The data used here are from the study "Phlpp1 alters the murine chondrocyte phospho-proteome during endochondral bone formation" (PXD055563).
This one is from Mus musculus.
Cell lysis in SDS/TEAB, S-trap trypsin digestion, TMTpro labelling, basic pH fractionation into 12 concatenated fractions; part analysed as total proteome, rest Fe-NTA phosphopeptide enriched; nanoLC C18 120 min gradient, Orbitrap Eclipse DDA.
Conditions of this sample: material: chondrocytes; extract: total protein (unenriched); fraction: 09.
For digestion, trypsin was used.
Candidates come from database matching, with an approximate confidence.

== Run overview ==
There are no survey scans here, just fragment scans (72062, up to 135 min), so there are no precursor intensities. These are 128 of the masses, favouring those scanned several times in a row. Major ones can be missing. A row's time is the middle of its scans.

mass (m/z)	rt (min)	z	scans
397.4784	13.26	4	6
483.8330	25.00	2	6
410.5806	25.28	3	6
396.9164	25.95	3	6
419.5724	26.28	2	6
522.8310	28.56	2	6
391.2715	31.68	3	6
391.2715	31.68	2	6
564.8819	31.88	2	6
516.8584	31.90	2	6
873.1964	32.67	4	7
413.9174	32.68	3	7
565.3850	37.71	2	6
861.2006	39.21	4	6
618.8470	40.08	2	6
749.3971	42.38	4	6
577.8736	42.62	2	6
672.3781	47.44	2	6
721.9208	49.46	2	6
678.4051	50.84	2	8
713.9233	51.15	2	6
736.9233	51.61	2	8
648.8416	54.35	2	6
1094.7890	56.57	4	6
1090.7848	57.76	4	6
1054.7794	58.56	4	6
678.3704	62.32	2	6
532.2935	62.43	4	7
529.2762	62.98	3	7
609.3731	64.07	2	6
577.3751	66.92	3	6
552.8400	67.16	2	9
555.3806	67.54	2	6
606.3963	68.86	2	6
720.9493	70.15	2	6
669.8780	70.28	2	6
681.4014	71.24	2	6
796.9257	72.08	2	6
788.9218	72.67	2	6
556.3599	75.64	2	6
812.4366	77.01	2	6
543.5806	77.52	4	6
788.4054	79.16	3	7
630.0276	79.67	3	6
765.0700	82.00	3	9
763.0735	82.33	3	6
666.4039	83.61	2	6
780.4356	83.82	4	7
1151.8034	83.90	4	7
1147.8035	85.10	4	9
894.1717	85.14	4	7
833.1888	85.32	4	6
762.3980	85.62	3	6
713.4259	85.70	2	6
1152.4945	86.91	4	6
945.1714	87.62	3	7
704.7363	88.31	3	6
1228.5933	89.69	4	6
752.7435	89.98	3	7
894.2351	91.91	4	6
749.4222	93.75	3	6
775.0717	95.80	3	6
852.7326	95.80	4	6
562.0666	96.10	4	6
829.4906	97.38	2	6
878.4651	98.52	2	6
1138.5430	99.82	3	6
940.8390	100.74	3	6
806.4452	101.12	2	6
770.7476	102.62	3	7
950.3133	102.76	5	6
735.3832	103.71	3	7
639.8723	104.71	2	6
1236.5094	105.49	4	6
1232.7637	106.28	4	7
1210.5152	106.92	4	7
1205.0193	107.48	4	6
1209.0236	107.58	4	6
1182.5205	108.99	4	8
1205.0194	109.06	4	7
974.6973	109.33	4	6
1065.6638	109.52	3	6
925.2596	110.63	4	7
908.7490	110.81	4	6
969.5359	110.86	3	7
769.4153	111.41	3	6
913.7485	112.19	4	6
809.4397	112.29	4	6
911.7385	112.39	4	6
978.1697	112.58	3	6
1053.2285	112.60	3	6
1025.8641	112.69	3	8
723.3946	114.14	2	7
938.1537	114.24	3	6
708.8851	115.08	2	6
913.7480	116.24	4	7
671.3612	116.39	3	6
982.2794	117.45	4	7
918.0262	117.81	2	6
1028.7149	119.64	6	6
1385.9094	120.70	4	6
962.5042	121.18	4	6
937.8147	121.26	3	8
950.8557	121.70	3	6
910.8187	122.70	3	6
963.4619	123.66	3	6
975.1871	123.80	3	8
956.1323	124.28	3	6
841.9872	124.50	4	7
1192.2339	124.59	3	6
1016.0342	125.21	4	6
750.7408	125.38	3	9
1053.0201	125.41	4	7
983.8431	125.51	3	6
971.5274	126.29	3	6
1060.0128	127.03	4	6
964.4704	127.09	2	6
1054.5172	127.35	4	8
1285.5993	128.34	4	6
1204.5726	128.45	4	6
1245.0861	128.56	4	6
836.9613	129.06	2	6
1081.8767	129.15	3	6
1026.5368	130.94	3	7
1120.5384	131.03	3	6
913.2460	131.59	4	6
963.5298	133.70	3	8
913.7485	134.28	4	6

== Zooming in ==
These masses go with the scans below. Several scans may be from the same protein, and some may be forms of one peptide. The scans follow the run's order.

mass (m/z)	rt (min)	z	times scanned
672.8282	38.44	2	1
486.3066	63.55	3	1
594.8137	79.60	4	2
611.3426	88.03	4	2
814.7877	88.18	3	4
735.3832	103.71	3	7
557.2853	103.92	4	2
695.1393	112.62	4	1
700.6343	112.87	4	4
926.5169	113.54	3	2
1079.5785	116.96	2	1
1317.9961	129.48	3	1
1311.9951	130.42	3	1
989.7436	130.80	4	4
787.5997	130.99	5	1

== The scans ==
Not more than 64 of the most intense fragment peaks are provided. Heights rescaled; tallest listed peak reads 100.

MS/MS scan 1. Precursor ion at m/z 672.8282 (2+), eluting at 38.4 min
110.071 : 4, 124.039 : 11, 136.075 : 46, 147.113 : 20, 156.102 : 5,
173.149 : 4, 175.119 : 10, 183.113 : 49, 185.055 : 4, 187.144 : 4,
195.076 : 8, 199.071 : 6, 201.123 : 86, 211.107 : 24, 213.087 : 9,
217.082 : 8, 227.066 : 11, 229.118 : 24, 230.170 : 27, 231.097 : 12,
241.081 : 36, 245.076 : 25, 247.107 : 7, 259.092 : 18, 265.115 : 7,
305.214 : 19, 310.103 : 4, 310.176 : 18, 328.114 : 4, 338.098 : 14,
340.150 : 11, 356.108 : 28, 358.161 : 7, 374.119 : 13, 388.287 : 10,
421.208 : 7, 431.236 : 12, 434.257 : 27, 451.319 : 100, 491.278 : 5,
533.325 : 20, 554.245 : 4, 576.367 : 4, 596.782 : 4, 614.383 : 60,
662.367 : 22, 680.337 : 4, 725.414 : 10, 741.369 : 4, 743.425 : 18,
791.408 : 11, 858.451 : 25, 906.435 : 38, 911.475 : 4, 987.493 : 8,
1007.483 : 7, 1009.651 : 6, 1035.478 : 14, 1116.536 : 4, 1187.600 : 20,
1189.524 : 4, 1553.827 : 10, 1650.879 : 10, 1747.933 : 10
Match: EVEEDEYK[TMTpro] (high, 99%)
Protein: Endoplasmin (Hsp90b1, P08113)
Identified fragments:
- 136.075: imm. Y
- 201.123: a2
- 211.107: b2-H2O
- 229.118: b2
- 305.214: whole tag
- 340.150: b3-H2O
- 356.108: int EED-H2O
- 358.161: b3
- 374.119: int EED
- 451.319: y1
- 614.383: y2
- 725.414: y3-H2O
- 743.425: y3
- 858.451: y4
- 987.493: y5
- 1116.536: y6

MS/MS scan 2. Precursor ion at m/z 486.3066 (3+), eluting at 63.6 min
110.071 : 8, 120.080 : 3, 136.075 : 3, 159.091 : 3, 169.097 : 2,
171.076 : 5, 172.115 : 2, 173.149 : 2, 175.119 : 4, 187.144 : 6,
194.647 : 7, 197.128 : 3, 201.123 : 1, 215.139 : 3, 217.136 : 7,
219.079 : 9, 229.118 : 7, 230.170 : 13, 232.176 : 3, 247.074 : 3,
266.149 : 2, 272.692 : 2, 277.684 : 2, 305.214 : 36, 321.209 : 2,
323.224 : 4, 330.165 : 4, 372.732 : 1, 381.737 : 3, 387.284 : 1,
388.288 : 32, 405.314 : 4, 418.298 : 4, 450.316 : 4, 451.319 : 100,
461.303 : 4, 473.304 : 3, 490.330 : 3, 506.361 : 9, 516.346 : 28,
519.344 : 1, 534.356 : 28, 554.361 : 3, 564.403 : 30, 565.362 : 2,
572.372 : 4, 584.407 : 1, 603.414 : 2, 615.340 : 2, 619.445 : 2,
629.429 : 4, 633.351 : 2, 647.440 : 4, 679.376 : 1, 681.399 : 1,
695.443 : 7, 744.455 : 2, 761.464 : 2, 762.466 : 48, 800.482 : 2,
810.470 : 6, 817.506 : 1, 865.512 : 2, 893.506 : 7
Match: K[TMTpro]TLDMIK[TMTpro] (medium, 75%) / [TMTpro]-KTLDMIK[TMTpro] (very low, 5%)
The fragments leave the site open.
Protein: Endoplasmin (Hsp90b1, P08113), if the peptide is right
Identified fragments for the first candidate:
- 187.144: int TL-CO
- 197.128: int TL-H2O
- 201.123: int LD-CO
- 215.139: int TL
- 219.079: int DM-CO
- 229.118: int LD
- 247.074: int DM
- 305.214: whole tag
- 330.165: int TLD
- 372.732: b4-H2O++
- 381.737: b4++
- 405.314: a1
- 451.319: y1
- 506.361: a2
- 516.346: b2-H2O
- 534.356: b2
- 564.403: y2
- 619.445: a3
- 629.429: b3-H2O
- 647.440: b3
- 695.443: y3
- 744.455: b4-H2O
- 762.466: b4
- 810.470: y4
- 865.512: a5
- 893.506: b5

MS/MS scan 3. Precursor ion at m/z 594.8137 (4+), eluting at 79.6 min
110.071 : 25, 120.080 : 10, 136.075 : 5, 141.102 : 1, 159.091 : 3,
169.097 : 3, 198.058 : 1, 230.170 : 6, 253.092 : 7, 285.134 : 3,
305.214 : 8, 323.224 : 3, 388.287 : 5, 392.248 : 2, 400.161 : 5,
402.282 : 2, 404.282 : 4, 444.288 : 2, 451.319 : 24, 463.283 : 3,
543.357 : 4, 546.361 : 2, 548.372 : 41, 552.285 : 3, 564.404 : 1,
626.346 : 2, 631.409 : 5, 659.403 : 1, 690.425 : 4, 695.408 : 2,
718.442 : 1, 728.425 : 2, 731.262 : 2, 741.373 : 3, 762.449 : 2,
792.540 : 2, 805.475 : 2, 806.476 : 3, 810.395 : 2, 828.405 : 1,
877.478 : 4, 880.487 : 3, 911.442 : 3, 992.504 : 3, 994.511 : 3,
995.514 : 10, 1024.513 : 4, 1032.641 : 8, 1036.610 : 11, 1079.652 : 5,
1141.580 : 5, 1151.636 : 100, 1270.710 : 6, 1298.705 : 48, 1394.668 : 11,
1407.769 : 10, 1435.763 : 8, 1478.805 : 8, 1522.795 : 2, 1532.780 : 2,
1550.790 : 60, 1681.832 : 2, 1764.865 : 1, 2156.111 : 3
Match: [TMTpro]-RVFITDDFHDMM[Oxidation]PK[TMTpro] (high, 98%)
Protein: Endoplasmin (Hsp90b1, P08113)
Identified fragments:
- 110.071: imm. H
- 120.080: imm. F
- 253.092: int HD
- 285.134: int FH
- 305.214: whole tag
- 400.161: int DFH
- 451.319: y1
- 543.357: b2-NH3
- 548.372: y2
- 631.409: y3-CH4SO
- 690.425: b3-NH3
- 695.408: y3
- 762.449: y4-CH4SO
- 877.478: y5-CH4SO
- 1036.610: b6
- 1151.636: b7
- 1270.710: a8
- 1298.705: b8
- 1407.769: a9
- 1435.763: b9
- 1522.795: a10
- 1532.780: b10-H2O
- 1550.790: b10
- 1681.832: b11
- 1764.865: b12-CH4SO

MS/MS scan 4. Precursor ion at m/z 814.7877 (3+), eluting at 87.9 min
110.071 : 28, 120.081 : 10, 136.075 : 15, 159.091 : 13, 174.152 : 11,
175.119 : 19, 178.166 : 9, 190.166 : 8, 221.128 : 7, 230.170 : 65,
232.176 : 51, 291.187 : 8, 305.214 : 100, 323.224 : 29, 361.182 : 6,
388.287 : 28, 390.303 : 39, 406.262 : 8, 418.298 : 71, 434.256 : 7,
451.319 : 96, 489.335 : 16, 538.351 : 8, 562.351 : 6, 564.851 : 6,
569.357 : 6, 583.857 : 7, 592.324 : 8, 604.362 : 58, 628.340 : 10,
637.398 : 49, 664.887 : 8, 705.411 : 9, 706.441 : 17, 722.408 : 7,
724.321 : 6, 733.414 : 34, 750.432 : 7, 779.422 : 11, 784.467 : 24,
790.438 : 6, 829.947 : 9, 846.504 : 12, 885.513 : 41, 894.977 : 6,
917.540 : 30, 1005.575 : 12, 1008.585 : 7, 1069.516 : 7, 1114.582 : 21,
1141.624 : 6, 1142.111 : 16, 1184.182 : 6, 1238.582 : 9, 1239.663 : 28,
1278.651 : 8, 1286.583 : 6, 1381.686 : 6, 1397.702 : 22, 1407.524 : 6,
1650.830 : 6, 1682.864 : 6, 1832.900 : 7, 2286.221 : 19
Match: [TMTpro]-IADEK[TMTpro]YNDTFWK[TMTpro] (high, 99%)
Protein: Endoplasmin (Hsp90b1, P08113)
Identified fragments:
- 120.081: imm. F
- 136.075: imm. Y
- 159.091: imm. W
- 305.214: whole tag
- 390.303: a1
- 418.298: b1
- 434.256: y4-H2O++
- 451.319: y1
- 489.335: b2
- 562.351: int EK[TMTpro]
- 604.362: b3
- 637.398: y2
- 664.887: b6++
- 779.422: b8++
- 784.467: y3
- 829.947: b9++
- 885.513: y4
- 1114.582: y6

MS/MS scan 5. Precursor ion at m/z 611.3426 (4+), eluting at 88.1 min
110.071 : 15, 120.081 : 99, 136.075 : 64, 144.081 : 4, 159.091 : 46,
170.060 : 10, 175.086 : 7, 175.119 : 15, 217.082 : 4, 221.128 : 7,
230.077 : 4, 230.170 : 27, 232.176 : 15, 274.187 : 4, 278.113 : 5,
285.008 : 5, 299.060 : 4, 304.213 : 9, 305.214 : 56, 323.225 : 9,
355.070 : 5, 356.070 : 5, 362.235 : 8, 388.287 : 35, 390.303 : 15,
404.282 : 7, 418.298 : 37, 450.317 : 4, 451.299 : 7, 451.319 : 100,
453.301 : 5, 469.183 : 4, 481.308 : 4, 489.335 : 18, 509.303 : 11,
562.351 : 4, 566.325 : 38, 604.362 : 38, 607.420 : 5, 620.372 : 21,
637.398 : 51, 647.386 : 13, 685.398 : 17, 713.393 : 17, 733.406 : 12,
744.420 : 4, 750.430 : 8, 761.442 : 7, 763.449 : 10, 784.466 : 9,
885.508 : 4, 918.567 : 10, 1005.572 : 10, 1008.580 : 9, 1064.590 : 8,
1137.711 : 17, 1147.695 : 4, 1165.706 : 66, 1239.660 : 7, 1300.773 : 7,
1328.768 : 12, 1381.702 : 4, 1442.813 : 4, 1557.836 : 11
The same neutral mass as scan 4, in a different charge state and at about the same time. Shared peaks include that scan's b1, b2, b3, y1, y2, y3 and y4.
Match: [TMTpro]-IADEK[TMTpro]YNDTFWK[TMTpro] (high, 99%)
Protein: Endoplasmin (Hsp90b1, P08113)
Identified fragments:
- 120.081: imm. F
- 136.075: imm. Y
- 159.091: imm. W
- 217.082: int DT
- 230.077: int ND
- 278.113: int YN
- 305.214: whole tag
- 390.303: a1
- 418.298: b1
- 451.319: y1
- 489.335: b2
- 562.351: int EK[TMTpro]
- 604.362: b3
- 620.372: y2-NH3
- 637.398: y2
- 713.393: b7-NH3++
- 733.406: b4
- 784.466: y3
- 885.508: y4
- 1137.711: a5
- 1147.695: b5-H2O
- 1165.706: b5
- 1300.773: a6
- 1328.768: b6
- 1442.813: b7
- 1557.836: b8

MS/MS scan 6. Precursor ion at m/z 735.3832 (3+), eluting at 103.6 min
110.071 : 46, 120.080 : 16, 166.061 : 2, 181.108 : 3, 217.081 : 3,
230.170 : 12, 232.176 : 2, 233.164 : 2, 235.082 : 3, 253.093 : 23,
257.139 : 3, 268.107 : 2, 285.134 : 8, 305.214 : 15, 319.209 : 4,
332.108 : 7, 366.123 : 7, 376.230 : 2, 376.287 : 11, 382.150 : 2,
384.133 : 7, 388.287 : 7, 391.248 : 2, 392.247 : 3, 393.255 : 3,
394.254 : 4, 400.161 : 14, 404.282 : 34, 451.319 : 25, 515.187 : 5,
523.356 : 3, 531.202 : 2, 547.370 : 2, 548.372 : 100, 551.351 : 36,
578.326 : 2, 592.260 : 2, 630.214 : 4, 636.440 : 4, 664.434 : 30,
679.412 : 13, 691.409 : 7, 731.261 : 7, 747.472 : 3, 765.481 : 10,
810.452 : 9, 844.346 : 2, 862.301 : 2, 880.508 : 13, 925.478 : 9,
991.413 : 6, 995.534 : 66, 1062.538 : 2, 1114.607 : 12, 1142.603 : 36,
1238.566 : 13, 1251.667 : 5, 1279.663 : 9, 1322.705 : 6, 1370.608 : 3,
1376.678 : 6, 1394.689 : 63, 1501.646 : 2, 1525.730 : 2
Match: [TMTpro]-VFITDDFHDMMPK[TMTpro] (high, 99%)
Protein: Endoplasmin (Hsp90b1, P08113)
Identified fragments:
- 110.071: imm. H
- 120.080: imm. F
- 217.081: int TD
- 253.093: int HD
- 257.139: int FH-CO
- 285.134: int FH
- 305.214: whole tag
- 332.108: int TDD
- 376.287: a1
- 384.133: int HDM
- 400.161: int DFH
- 404.282: b1
- 451.319: y1
- 515.187: int DDFH
- 523.356: a2
- 531.202: int FHDM
- 548.372: y2
- 551.351: b2
- 636.440: a3
- 664.434: b3
- 679.412: y3
- 747.472: b4-H2O
- 765.481: b4
- 810.452: y4
- 880.508: b5
- 925.478: y5
- 995.534: b6
- 1062.538: y6
- 1114.607: a7
- 1142.603: b7
- 1251.667: a8
- 1279.663: b8
- 1376.678: b9-H2O
- 1394.689: b9
- 1525.730: b10

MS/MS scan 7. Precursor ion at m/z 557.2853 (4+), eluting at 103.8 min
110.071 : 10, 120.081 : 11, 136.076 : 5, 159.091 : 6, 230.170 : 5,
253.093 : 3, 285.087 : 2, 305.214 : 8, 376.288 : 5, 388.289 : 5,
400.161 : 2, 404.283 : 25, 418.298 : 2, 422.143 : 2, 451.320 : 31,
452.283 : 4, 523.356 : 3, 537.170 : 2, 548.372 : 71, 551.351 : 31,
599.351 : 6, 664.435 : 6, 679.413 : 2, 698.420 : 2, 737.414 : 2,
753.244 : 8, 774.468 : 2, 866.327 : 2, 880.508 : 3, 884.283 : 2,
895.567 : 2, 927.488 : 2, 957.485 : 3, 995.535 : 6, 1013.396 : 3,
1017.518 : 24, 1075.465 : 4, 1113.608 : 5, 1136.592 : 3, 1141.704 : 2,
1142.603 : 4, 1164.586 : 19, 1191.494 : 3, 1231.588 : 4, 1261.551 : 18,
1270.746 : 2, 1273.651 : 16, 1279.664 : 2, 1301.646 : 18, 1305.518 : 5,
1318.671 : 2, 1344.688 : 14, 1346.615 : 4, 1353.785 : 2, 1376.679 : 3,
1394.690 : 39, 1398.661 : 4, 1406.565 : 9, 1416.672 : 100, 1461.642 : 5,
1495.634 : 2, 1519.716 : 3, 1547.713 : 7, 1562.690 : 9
Relative to scan 6, this peptide measures about 21.98 Da heavier. Shared peaks include scan 6's b3, b5, b6, b7, b8, y1, y2 and y3. Moved by the same mass: that scan's b9 to 1416.672, b10 to 1547.713.
Match: [TMTpro]-VFITDDFHDMMPK[TMTpro] and a sodium ion in place of a proton (+21.982 Da), position not fixed by the fragments (fairly high, 90%)
Protein: Endoplasmin (Hsp90b1, P08113)
Identified fragments:
- 110.071: imm. H
- 120.081: imm. F
- 305.214: whole tag
- 376.288: a1
- 400.161: int DFH
- 404.283: b1
- 422.143: int FHD[Cation:Na]
- 451.320: y1
- 523.356: a2
- 537.170: int DFHD[Cation:Na]
- 548.372: y2
- 551.351: b2
- 664.435: b3
- 679.413: y3
- 880.508: b5
- 995.535: b6
- 1142.603: b7
- 1231.588: y7
- 1279.664: b8
- 1346.615: y8
- 1398.661: b9-H2O
- 1416.672: b9
- 1461.642: y9
- 1519.716: a10
- 1547.713: b10
- 1562.690: y10

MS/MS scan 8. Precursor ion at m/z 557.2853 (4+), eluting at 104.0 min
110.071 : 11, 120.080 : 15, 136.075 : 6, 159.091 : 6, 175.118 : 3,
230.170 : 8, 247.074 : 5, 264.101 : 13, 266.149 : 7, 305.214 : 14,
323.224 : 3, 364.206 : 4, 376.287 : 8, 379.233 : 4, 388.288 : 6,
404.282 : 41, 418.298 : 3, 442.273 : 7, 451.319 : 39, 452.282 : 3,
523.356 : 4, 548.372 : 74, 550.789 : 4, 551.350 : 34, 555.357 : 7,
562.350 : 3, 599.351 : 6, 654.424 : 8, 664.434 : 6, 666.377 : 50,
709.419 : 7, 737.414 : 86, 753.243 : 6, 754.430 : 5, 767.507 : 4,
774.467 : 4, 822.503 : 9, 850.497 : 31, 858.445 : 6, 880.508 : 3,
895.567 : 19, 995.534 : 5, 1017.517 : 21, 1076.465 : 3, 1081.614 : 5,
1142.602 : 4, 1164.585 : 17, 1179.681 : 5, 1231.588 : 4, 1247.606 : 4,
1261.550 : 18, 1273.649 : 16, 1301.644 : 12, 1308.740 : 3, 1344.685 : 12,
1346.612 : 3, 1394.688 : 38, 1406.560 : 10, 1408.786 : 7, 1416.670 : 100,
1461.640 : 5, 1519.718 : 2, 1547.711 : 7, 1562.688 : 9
Same precursor as scan 7 and at about the same time. Recurring here: that scan's b9, b10, y1, y2, y7, y8, y9 and y10.
Match: [TMTpro]-VFITDDFHDMMPK[TMTpro] + a sodium ion in place of a proton (+21.982 Da) (site open) (fairly high, 90%)
Protein: Endoplasmin (Hsp90b1, P08113)
Identified fragments:
- 110.071: imm. H
- 120.080: imm. F
- 305.214: whole tag
- 376.287: a1
- 404.282: b1
- 451.319: y1
- 523.356: a2
- 548.372: y2
- 551.350: b2
- 664.434: b3
- 880.508: b5
- 995.534: b6
- 1142.602: b7
- 1231.588: y7
- 1346.612: y8
- 1416.670: b9
- 1461.640: y9
- 1519.718: a10
- 1547.711: b10
- 1562.688: y10

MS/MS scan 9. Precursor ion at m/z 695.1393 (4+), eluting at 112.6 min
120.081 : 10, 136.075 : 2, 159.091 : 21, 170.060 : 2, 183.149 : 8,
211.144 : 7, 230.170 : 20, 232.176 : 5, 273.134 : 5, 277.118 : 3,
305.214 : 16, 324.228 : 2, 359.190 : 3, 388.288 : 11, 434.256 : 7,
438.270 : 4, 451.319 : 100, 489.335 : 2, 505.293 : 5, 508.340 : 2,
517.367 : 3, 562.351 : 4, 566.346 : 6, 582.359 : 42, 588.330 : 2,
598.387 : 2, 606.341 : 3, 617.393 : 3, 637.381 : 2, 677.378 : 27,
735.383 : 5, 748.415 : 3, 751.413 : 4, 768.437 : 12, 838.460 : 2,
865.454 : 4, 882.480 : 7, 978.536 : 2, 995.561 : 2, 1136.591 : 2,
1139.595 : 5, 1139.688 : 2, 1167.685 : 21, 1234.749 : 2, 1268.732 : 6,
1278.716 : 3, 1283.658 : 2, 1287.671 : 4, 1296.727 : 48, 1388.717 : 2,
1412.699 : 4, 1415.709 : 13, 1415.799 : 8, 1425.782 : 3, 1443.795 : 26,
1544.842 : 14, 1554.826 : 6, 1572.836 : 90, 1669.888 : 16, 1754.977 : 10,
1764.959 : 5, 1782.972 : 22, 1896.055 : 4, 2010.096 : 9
Match: [TMTpro]-EATEK[TMTpro]EFEPLLNWMK[TMTpro] (high, 99%)
Protein: Endoplasmin (Hsp90b1, P08113)
Identified fragments:
- 120.081: imm. F
- 159.091: imm. W
- 183.149: int PL-CO
- 211.144: int PL
- 277.118: int EF
- 305.214: whole tag
- 324.228: int PLL
- 434.256: b1
- 438.270: int PLLN
- 451.319: y1
- 505.293: b2
- 562.351: int EK[TMTpro]
- 582.359: y2
- 588.330: b3-H2O
- 606.341: b3
- 735.383: b4
- 751.413: y3-NH3
- 768.437: y3
- 838.460: int EK[TMTpro]EF
- 865.454: y4-NH3
- 882.480: y4
- 978.536: y5-NH3
- 995.561: y5
- 1139.688: a5
- 1167.685: b5
- 1268.732: a6
- 1278.716: b6-H2O
- 1296.727: b6
- 1415.799: a7
- 1425.782: b7-H2O
- 1443.795: b7
- 1544.842: a8
- 1554.826: b8-H2O
- 1572.836: b8
- 1669.888: b9
- 1754.977: a10
- 1764.959: b10-H2O
- 1782.972: b10
- 1896.055: b11
- 2010.096: b12

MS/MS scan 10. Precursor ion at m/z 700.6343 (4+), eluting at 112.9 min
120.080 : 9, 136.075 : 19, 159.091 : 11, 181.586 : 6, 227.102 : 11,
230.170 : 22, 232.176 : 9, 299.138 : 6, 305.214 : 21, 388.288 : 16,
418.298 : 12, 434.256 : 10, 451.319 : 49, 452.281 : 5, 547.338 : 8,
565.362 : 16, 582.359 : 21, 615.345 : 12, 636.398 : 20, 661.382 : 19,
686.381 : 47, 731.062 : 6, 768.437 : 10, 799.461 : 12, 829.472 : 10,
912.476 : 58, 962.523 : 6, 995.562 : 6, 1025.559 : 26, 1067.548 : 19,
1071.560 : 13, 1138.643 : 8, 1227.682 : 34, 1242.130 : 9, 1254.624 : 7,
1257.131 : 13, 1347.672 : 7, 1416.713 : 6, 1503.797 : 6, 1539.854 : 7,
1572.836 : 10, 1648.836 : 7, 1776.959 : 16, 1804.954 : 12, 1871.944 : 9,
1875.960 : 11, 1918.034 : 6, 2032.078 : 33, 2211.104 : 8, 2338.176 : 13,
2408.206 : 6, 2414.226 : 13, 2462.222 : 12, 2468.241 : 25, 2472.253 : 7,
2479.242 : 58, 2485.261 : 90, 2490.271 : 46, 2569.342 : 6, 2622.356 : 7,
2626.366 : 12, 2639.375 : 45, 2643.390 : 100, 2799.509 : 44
Match: no confident match

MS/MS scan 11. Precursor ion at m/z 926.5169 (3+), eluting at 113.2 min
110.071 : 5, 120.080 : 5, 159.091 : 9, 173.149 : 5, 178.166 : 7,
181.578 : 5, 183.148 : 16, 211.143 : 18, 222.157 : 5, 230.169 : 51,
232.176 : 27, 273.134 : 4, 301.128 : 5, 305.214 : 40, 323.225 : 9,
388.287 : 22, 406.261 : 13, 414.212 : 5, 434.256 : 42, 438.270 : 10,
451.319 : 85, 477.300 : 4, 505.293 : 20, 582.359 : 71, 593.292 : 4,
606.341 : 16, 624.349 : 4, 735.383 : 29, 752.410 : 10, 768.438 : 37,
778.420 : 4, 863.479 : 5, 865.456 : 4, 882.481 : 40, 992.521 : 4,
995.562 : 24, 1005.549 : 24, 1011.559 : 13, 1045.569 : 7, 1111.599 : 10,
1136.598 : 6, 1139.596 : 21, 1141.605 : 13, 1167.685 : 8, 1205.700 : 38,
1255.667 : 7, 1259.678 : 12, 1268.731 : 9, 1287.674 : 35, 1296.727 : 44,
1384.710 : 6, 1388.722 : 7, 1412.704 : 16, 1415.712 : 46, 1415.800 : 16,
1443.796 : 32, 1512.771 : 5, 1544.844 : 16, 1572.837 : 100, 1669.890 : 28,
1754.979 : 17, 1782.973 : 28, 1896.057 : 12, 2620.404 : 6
Same neutral mass as scan 9, in a different charge state. Recurring here: scan 9's b9, b10, b11, y1, y2, y3, y4 and y5.
Match: [TMTpro]-EATEK[TMTpro]EFEPLLNWMK[TMTpro] (high, 99%)
Protein: Endoplasmin (Hsp90b1, P08113)
Identified fragments:
- 120.080: imm. F
- 159.091: imm. W
- 183.148: int PL-CO
- 211.143: int PL
- 273.134: int NW-CO
- 301.128: int NW
- 305.214: whole tag
- 406.261: a1
- 414.212: int LNW
- 434.256: b1
- 438.270: int PLLN
- 451.319: y1
- 477.300: a2
- 505.293: b2
- 582.359: y2
- 606.341: b3
- 624.349: int PLLNW
- 735.383: b4
- 768.438: y3
- 865.456: y4-NH3
- 882.481: y4
- 995.562: y5
- 1005.549: b12++
- 1167.685: b5
- 1205.700: y7
- 1268.731: a6
- 1296.727: b6
- 1415.800: a7
- 1443.796: b7
- 1544.844: a8
- 1572.837: b8
- 1669.890: b9
- 1754.979: a10
- 1782.973: b10
- 1896.057: b11

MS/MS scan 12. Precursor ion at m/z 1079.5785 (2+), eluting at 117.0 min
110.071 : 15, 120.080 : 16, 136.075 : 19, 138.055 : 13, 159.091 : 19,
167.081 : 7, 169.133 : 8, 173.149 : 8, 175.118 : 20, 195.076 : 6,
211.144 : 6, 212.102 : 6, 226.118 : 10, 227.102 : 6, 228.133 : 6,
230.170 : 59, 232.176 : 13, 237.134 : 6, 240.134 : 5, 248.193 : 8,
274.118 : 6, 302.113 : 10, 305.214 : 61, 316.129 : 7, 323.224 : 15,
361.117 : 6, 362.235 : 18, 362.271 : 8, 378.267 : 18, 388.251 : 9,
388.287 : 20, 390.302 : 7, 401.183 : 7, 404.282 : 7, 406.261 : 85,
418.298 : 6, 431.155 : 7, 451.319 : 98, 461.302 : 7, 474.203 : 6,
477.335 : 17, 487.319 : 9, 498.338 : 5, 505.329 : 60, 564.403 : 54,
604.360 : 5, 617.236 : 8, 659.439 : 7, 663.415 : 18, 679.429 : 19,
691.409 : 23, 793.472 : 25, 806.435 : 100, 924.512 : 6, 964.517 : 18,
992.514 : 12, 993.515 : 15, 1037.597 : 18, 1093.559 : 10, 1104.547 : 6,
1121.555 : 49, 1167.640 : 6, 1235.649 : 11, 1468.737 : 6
Match: [TMTpro]-TVWDWELMNDIK[TMTpro] (high, 99%)
Protein: Endoplasmin (Hsp90b1, P08113)
Identified fragments:
- 159.091: imm. W
- 274.118: int WD-CO
- 302.113: int WD
- 305.214: whole tag
- 316.129: int WE
- 361.117: int MND
- 378.267: a1
- 401.183: int VWD
- 406.261: b1
- 431.155: int DWE
- 451.319: y1
- 474.203: int LMND
- 477.335: a2
- 487.319: b2-H2O
- 505.329: b2
- 564.403: y2
- 617.236: int WDWE
- 663.415: a3
- 679.429: y3
- 691.409: b3
- 793.472: y4
- 806.435: b4
- 924.512: y5
- 964.517: a5
- 992.514: b5
- 1037.597: y6
- 1093.559: a6
- 1121.555: b6

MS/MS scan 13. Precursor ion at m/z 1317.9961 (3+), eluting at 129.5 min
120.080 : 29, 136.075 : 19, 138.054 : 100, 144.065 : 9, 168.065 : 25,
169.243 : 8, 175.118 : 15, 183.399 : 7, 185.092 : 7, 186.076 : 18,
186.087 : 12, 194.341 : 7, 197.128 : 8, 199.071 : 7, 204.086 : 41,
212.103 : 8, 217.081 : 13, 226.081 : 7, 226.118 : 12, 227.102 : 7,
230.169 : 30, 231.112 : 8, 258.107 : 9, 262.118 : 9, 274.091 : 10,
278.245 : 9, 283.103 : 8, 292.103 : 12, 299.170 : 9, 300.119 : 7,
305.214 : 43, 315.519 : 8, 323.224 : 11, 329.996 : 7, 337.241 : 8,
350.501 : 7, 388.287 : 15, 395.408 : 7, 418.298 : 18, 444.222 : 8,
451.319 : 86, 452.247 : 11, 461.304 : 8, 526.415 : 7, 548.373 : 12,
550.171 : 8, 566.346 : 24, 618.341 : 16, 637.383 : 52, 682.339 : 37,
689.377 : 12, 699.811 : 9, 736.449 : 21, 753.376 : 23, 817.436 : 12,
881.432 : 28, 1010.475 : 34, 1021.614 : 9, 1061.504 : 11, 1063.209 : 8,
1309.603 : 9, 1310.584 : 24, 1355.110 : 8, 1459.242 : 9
Match: [TMTpro]-M[Oxidation]TEAQEDGQSTSELIGQFGVGFYSAFLVADK[TMTpro] via the M+2 peak (fairly high, 90%)
Protein: Endoplasmin (Hsp90b1, P08113)
Identified fragments:
- 120.080: imm. F
- 136.075: imm. Y
- 299.170: int IGQ
- 305.214: whole tag
- 451.319: y1
- 452.247: b1
- 566.346: y2
- 618.341: b3-CH4SO
- 637.383: y3
- 682.339: b3
- 689.377: b4-CH4SO
- 736.449: y4
- 753.376: b4
- 817.436: b5-CH4SO
- 881.432: b5
- 1010.475: b6
- 1061.504: b7-CH4SO
- 1310.584: b9

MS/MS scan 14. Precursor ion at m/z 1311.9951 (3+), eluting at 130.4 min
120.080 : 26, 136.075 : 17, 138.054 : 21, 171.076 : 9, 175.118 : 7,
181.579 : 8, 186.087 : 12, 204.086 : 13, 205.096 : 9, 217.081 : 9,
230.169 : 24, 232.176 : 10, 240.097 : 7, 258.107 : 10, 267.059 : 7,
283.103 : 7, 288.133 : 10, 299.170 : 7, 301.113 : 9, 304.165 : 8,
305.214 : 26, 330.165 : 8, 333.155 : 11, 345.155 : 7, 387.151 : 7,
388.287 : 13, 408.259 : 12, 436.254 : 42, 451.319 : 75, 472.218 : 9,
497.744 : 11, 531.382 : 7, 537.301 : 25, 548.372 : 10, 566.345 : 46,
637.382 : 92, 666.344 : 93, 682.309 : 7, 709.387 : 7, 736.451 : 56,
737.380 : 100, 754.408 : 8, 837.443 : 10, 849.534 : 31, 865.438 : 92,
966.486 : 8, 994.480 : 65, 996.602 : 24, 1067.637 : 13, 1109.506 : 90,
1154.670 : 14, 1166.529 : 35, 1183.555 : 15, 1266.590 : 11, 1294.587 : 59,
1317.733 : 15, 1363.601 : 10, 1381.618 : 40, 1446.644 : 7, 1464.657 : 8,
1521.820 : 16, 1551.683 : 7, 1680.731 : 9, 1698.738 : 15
Match: [TMTpro]-MTEAQEDGQSTSELIGQFGVGFYSAFLVADK[TMTpro] (high, 99%)
Protein: Endoplasmin (Hsp90b1, P08113)
Identified fragments:
- 120.080: imm. F
- 136.075: imm. Y
- 186.087: int GQ
- 205.096: int FG
- 217.081: int SE
- 240.097: int QE-H2O
- 258.107: int QE
- 299.170: int IGQ
- 301.113: int DGQ
- 304.165: int FGV
- 305.214: whole tag
- 330.165: int SEL
- 333.155: int GQF
- 408.259: a1
- 436.254: b1
- 451.319: y1
- 537.301: b2
- 566.345: y2
- 637.382: y3
- 666.344: b3
- 709.387: a4
- 736.451: y4
- 737.380: b4
- 837.443: a5
- 849.534: y5
- 865.438: b5
- 966.486: a6
- 994.480: b6
- 996.602: y6
- 1067.637: y7
- 1109.506: b7
- 1154.670: y8
- 1166.529: b8
- 1266.590: a9
- 1294.587: b9
- 1317.733: y9
- 1363.601: b10-H2O
- 1381.618: b10
- 1464.657: b11-H2O
- 1521.820: y11
- 1551.683: b12-H2O
- 1680.731: b13-H2O
- 1698.738: b13

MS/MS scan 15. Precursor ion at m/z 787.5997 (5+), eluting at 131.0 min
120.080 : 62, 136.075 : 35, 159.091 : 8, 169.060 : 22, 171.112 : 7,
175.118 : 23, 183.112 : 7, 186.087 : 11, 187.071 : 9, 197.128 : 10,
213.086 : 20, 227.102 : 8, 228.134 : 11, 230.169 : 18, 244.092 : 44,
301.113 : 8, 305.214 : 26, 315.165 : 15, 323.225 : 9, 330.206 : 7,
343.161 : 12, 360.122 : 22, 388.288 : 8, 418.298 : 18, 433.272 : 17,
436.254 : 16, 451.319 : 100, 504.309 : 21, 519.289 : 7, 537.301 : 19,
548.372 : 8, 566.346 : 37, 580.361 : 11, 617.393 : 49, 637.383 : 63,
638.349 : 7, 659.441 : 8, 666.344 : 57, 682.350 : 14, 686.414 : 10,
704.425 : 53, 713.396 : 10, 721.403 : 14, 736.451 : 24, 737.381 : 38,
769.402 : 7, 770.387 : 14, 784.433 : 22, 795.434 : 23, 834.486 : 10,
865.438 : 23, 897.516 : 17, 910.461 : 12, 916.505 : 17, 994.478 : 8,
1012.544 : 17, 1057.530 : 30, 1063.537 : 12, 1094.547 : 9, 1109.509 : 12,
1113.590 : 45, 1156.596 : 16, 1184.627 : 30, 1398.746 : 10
Same neutral mass as scan 14, at another charge. Shared peaks include that scan's b4, b5, b6, b7, y1, y2, y3 and y4.
Match: [TMTpro]-MTEAQEDGQSTSELIGQFGVGFYSAFLVADK[TMTpro] (fairly high, 90%)
Protein: Endoplasmin (Hsp90b1, P08113)
Identified fragments:
- 120.080: imm. F
- 136.075: imm. Y
- 301.113: int DGQ
- 305.214: whole tag
- 436.254: b1
- 451.319: y1
- 519.289: b2-H2O
- 537.301: b2
- 566.346: y2
- 637.383: y3
- 638.349: a3
- 666.344: b3
- 736.451: y4
- 737.381: b4
- 865.438: b5
- 994.478: b6
- 1109.509: b7

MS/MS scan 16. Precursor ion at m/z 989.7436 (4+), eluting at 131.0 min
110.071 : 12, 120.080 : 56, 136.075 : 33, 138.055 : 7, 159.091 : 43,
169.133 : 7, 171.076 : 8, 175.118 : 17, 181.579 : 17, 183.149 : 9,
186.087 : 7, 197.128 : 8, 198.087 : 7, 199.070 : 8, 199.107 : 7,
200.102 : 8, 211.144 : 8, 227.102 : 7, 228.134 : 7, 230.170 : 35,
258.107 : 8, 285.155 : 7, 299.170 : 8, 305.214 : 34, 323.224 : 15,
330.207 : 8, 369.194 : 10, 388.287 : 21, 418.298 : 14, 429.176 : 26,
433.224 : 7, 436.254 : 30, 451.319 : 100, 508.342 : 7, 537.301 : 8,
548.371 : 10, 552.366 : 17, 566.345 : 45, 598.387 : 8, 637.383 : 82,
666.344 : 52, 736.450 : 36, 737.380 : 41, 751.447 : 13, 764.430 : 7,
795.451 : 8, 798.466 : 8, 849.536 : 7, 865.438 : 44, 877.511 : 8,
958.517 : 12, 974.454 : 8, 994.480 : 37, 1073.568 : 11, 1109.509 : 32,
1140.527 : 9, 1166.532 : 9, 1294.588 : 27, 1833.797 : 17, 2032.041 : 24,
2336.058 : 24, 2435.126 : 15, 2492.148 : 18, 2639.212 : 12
Against scan 14, the neutral mass is about 21.98 Da heavier. The peaks in common include that scan's b7, b8, b9, y1, y2, y3, y4 and y5.
Match: [TMTpro]-MTEAQEDGQSTSELIGQFGVGFYSAFLVADK[TMTpro] + a sodium ion in place of a proton (+21.982 Da) (site open) (fairly high, 90%)
Protein: Endoplasmin (Hsp90b1, P08113)
Identified fragments:
- 120.080: imm. F
- 136.075: imm. Y
- 186.087: int GQ
- 200.102: int AQ
- 258.107: int QE
- 299.170: int IGQ
- 305.214: whole tag
- 436.254: b1
- 451.319: y1
- 537.301: b2
- 566.345: y2
- 637.383: y3
- 666.344: b3
- 736.450: y4
- 737.380: b4
- 849.536: y5
- 865.438: b5
- 994.480: b6
- 1109.509: b7
- 1166.532: b8
- 1294.588: b9
- 1833.797: b14
- 2336.058: b19
- 2435.126: b20
- 2492.148: b21
- 2639.212: b22

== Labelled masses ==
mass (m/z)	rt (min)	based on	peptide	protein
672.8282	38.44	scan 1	EVEEDEYK[TMTpro]	Hsp90b1
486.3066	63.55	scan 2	K[TMTpro]TLDMIK[TMTpro] (uncertain)	Hsp90b1, if the peptide is right
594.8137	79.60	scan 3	[TMTpro]-RVFITDDFHDMM[Oxidation]PK[TMTpro]	Hsp90b1
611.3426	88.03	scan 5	[TMTpro]-IADEK[TMTpro]YNDTFWK[TMTpro]	Hsp90b1
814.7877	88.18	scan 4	[TMTpro]-IADEK[TMTpro]YNDTFWK[TMTpro]	Hsp90b1
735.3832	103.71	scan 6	[TMTpro]-VFITDDFHDMMPK[TMTpro]	Hsp90b1
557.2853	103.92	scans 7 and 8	[TMTpro]-VFITDDFHDMMPK[TMTpro] plus a sodium ion in place of a proton (+21.982 Da), site not determined	Hsp90b1
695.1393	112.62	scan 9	[TMTpro]-EATEK[TMTpro]EFEPLLNWMK[TMTpro]	Hsp90b1
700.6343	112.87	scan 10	unlabelled	-
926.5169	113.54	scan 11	[TMTpro]-EATEK[TMTpro]EFEPLLNWMK[TMTpro]	Hsp90b1
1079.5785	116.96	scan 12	[TMTpro]-TVWDWELMNDIK[TMTpro]	Hsp90b1
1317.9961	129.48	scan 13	[TMTpro]-M[Oxidation]TEAQEDGQSTSELIGQFGVGFYSAFLVADK[TMTpro] via the M+2 peak	Hsp90b1
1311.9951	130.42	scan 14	[TMTpro]-MTEAQEDGQSTSELIGQFGVGFYSAFLVADK[TMTpro]	Hsp90b1
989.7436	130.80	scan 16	[TMTpro]-MTEAQEDGQSTSELIGQFGVGFYSAFLVADK[TMTpro] plus a sodium ion in place of a proton (+21.982 Da), site not determined	Hsp90b1
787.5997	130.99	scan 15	[TMTpro]-MTEAQEDGQSTSELIGQFGVGFYSAFLVADK[TMTpro]	Hsp90b1

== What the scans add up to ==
- Scans 1, 3, 4, 5, 6, 7, 8, 9, 11, 12, 13, 14, 15 and 16: 7 peptides of Endoplasmin (Hsp90b1, P08113). These scans cover residues 178-208, 329-340, 349-356, 415-428, 475-486 and 609-623 of its 802 residues. Scan 2 may belong here too.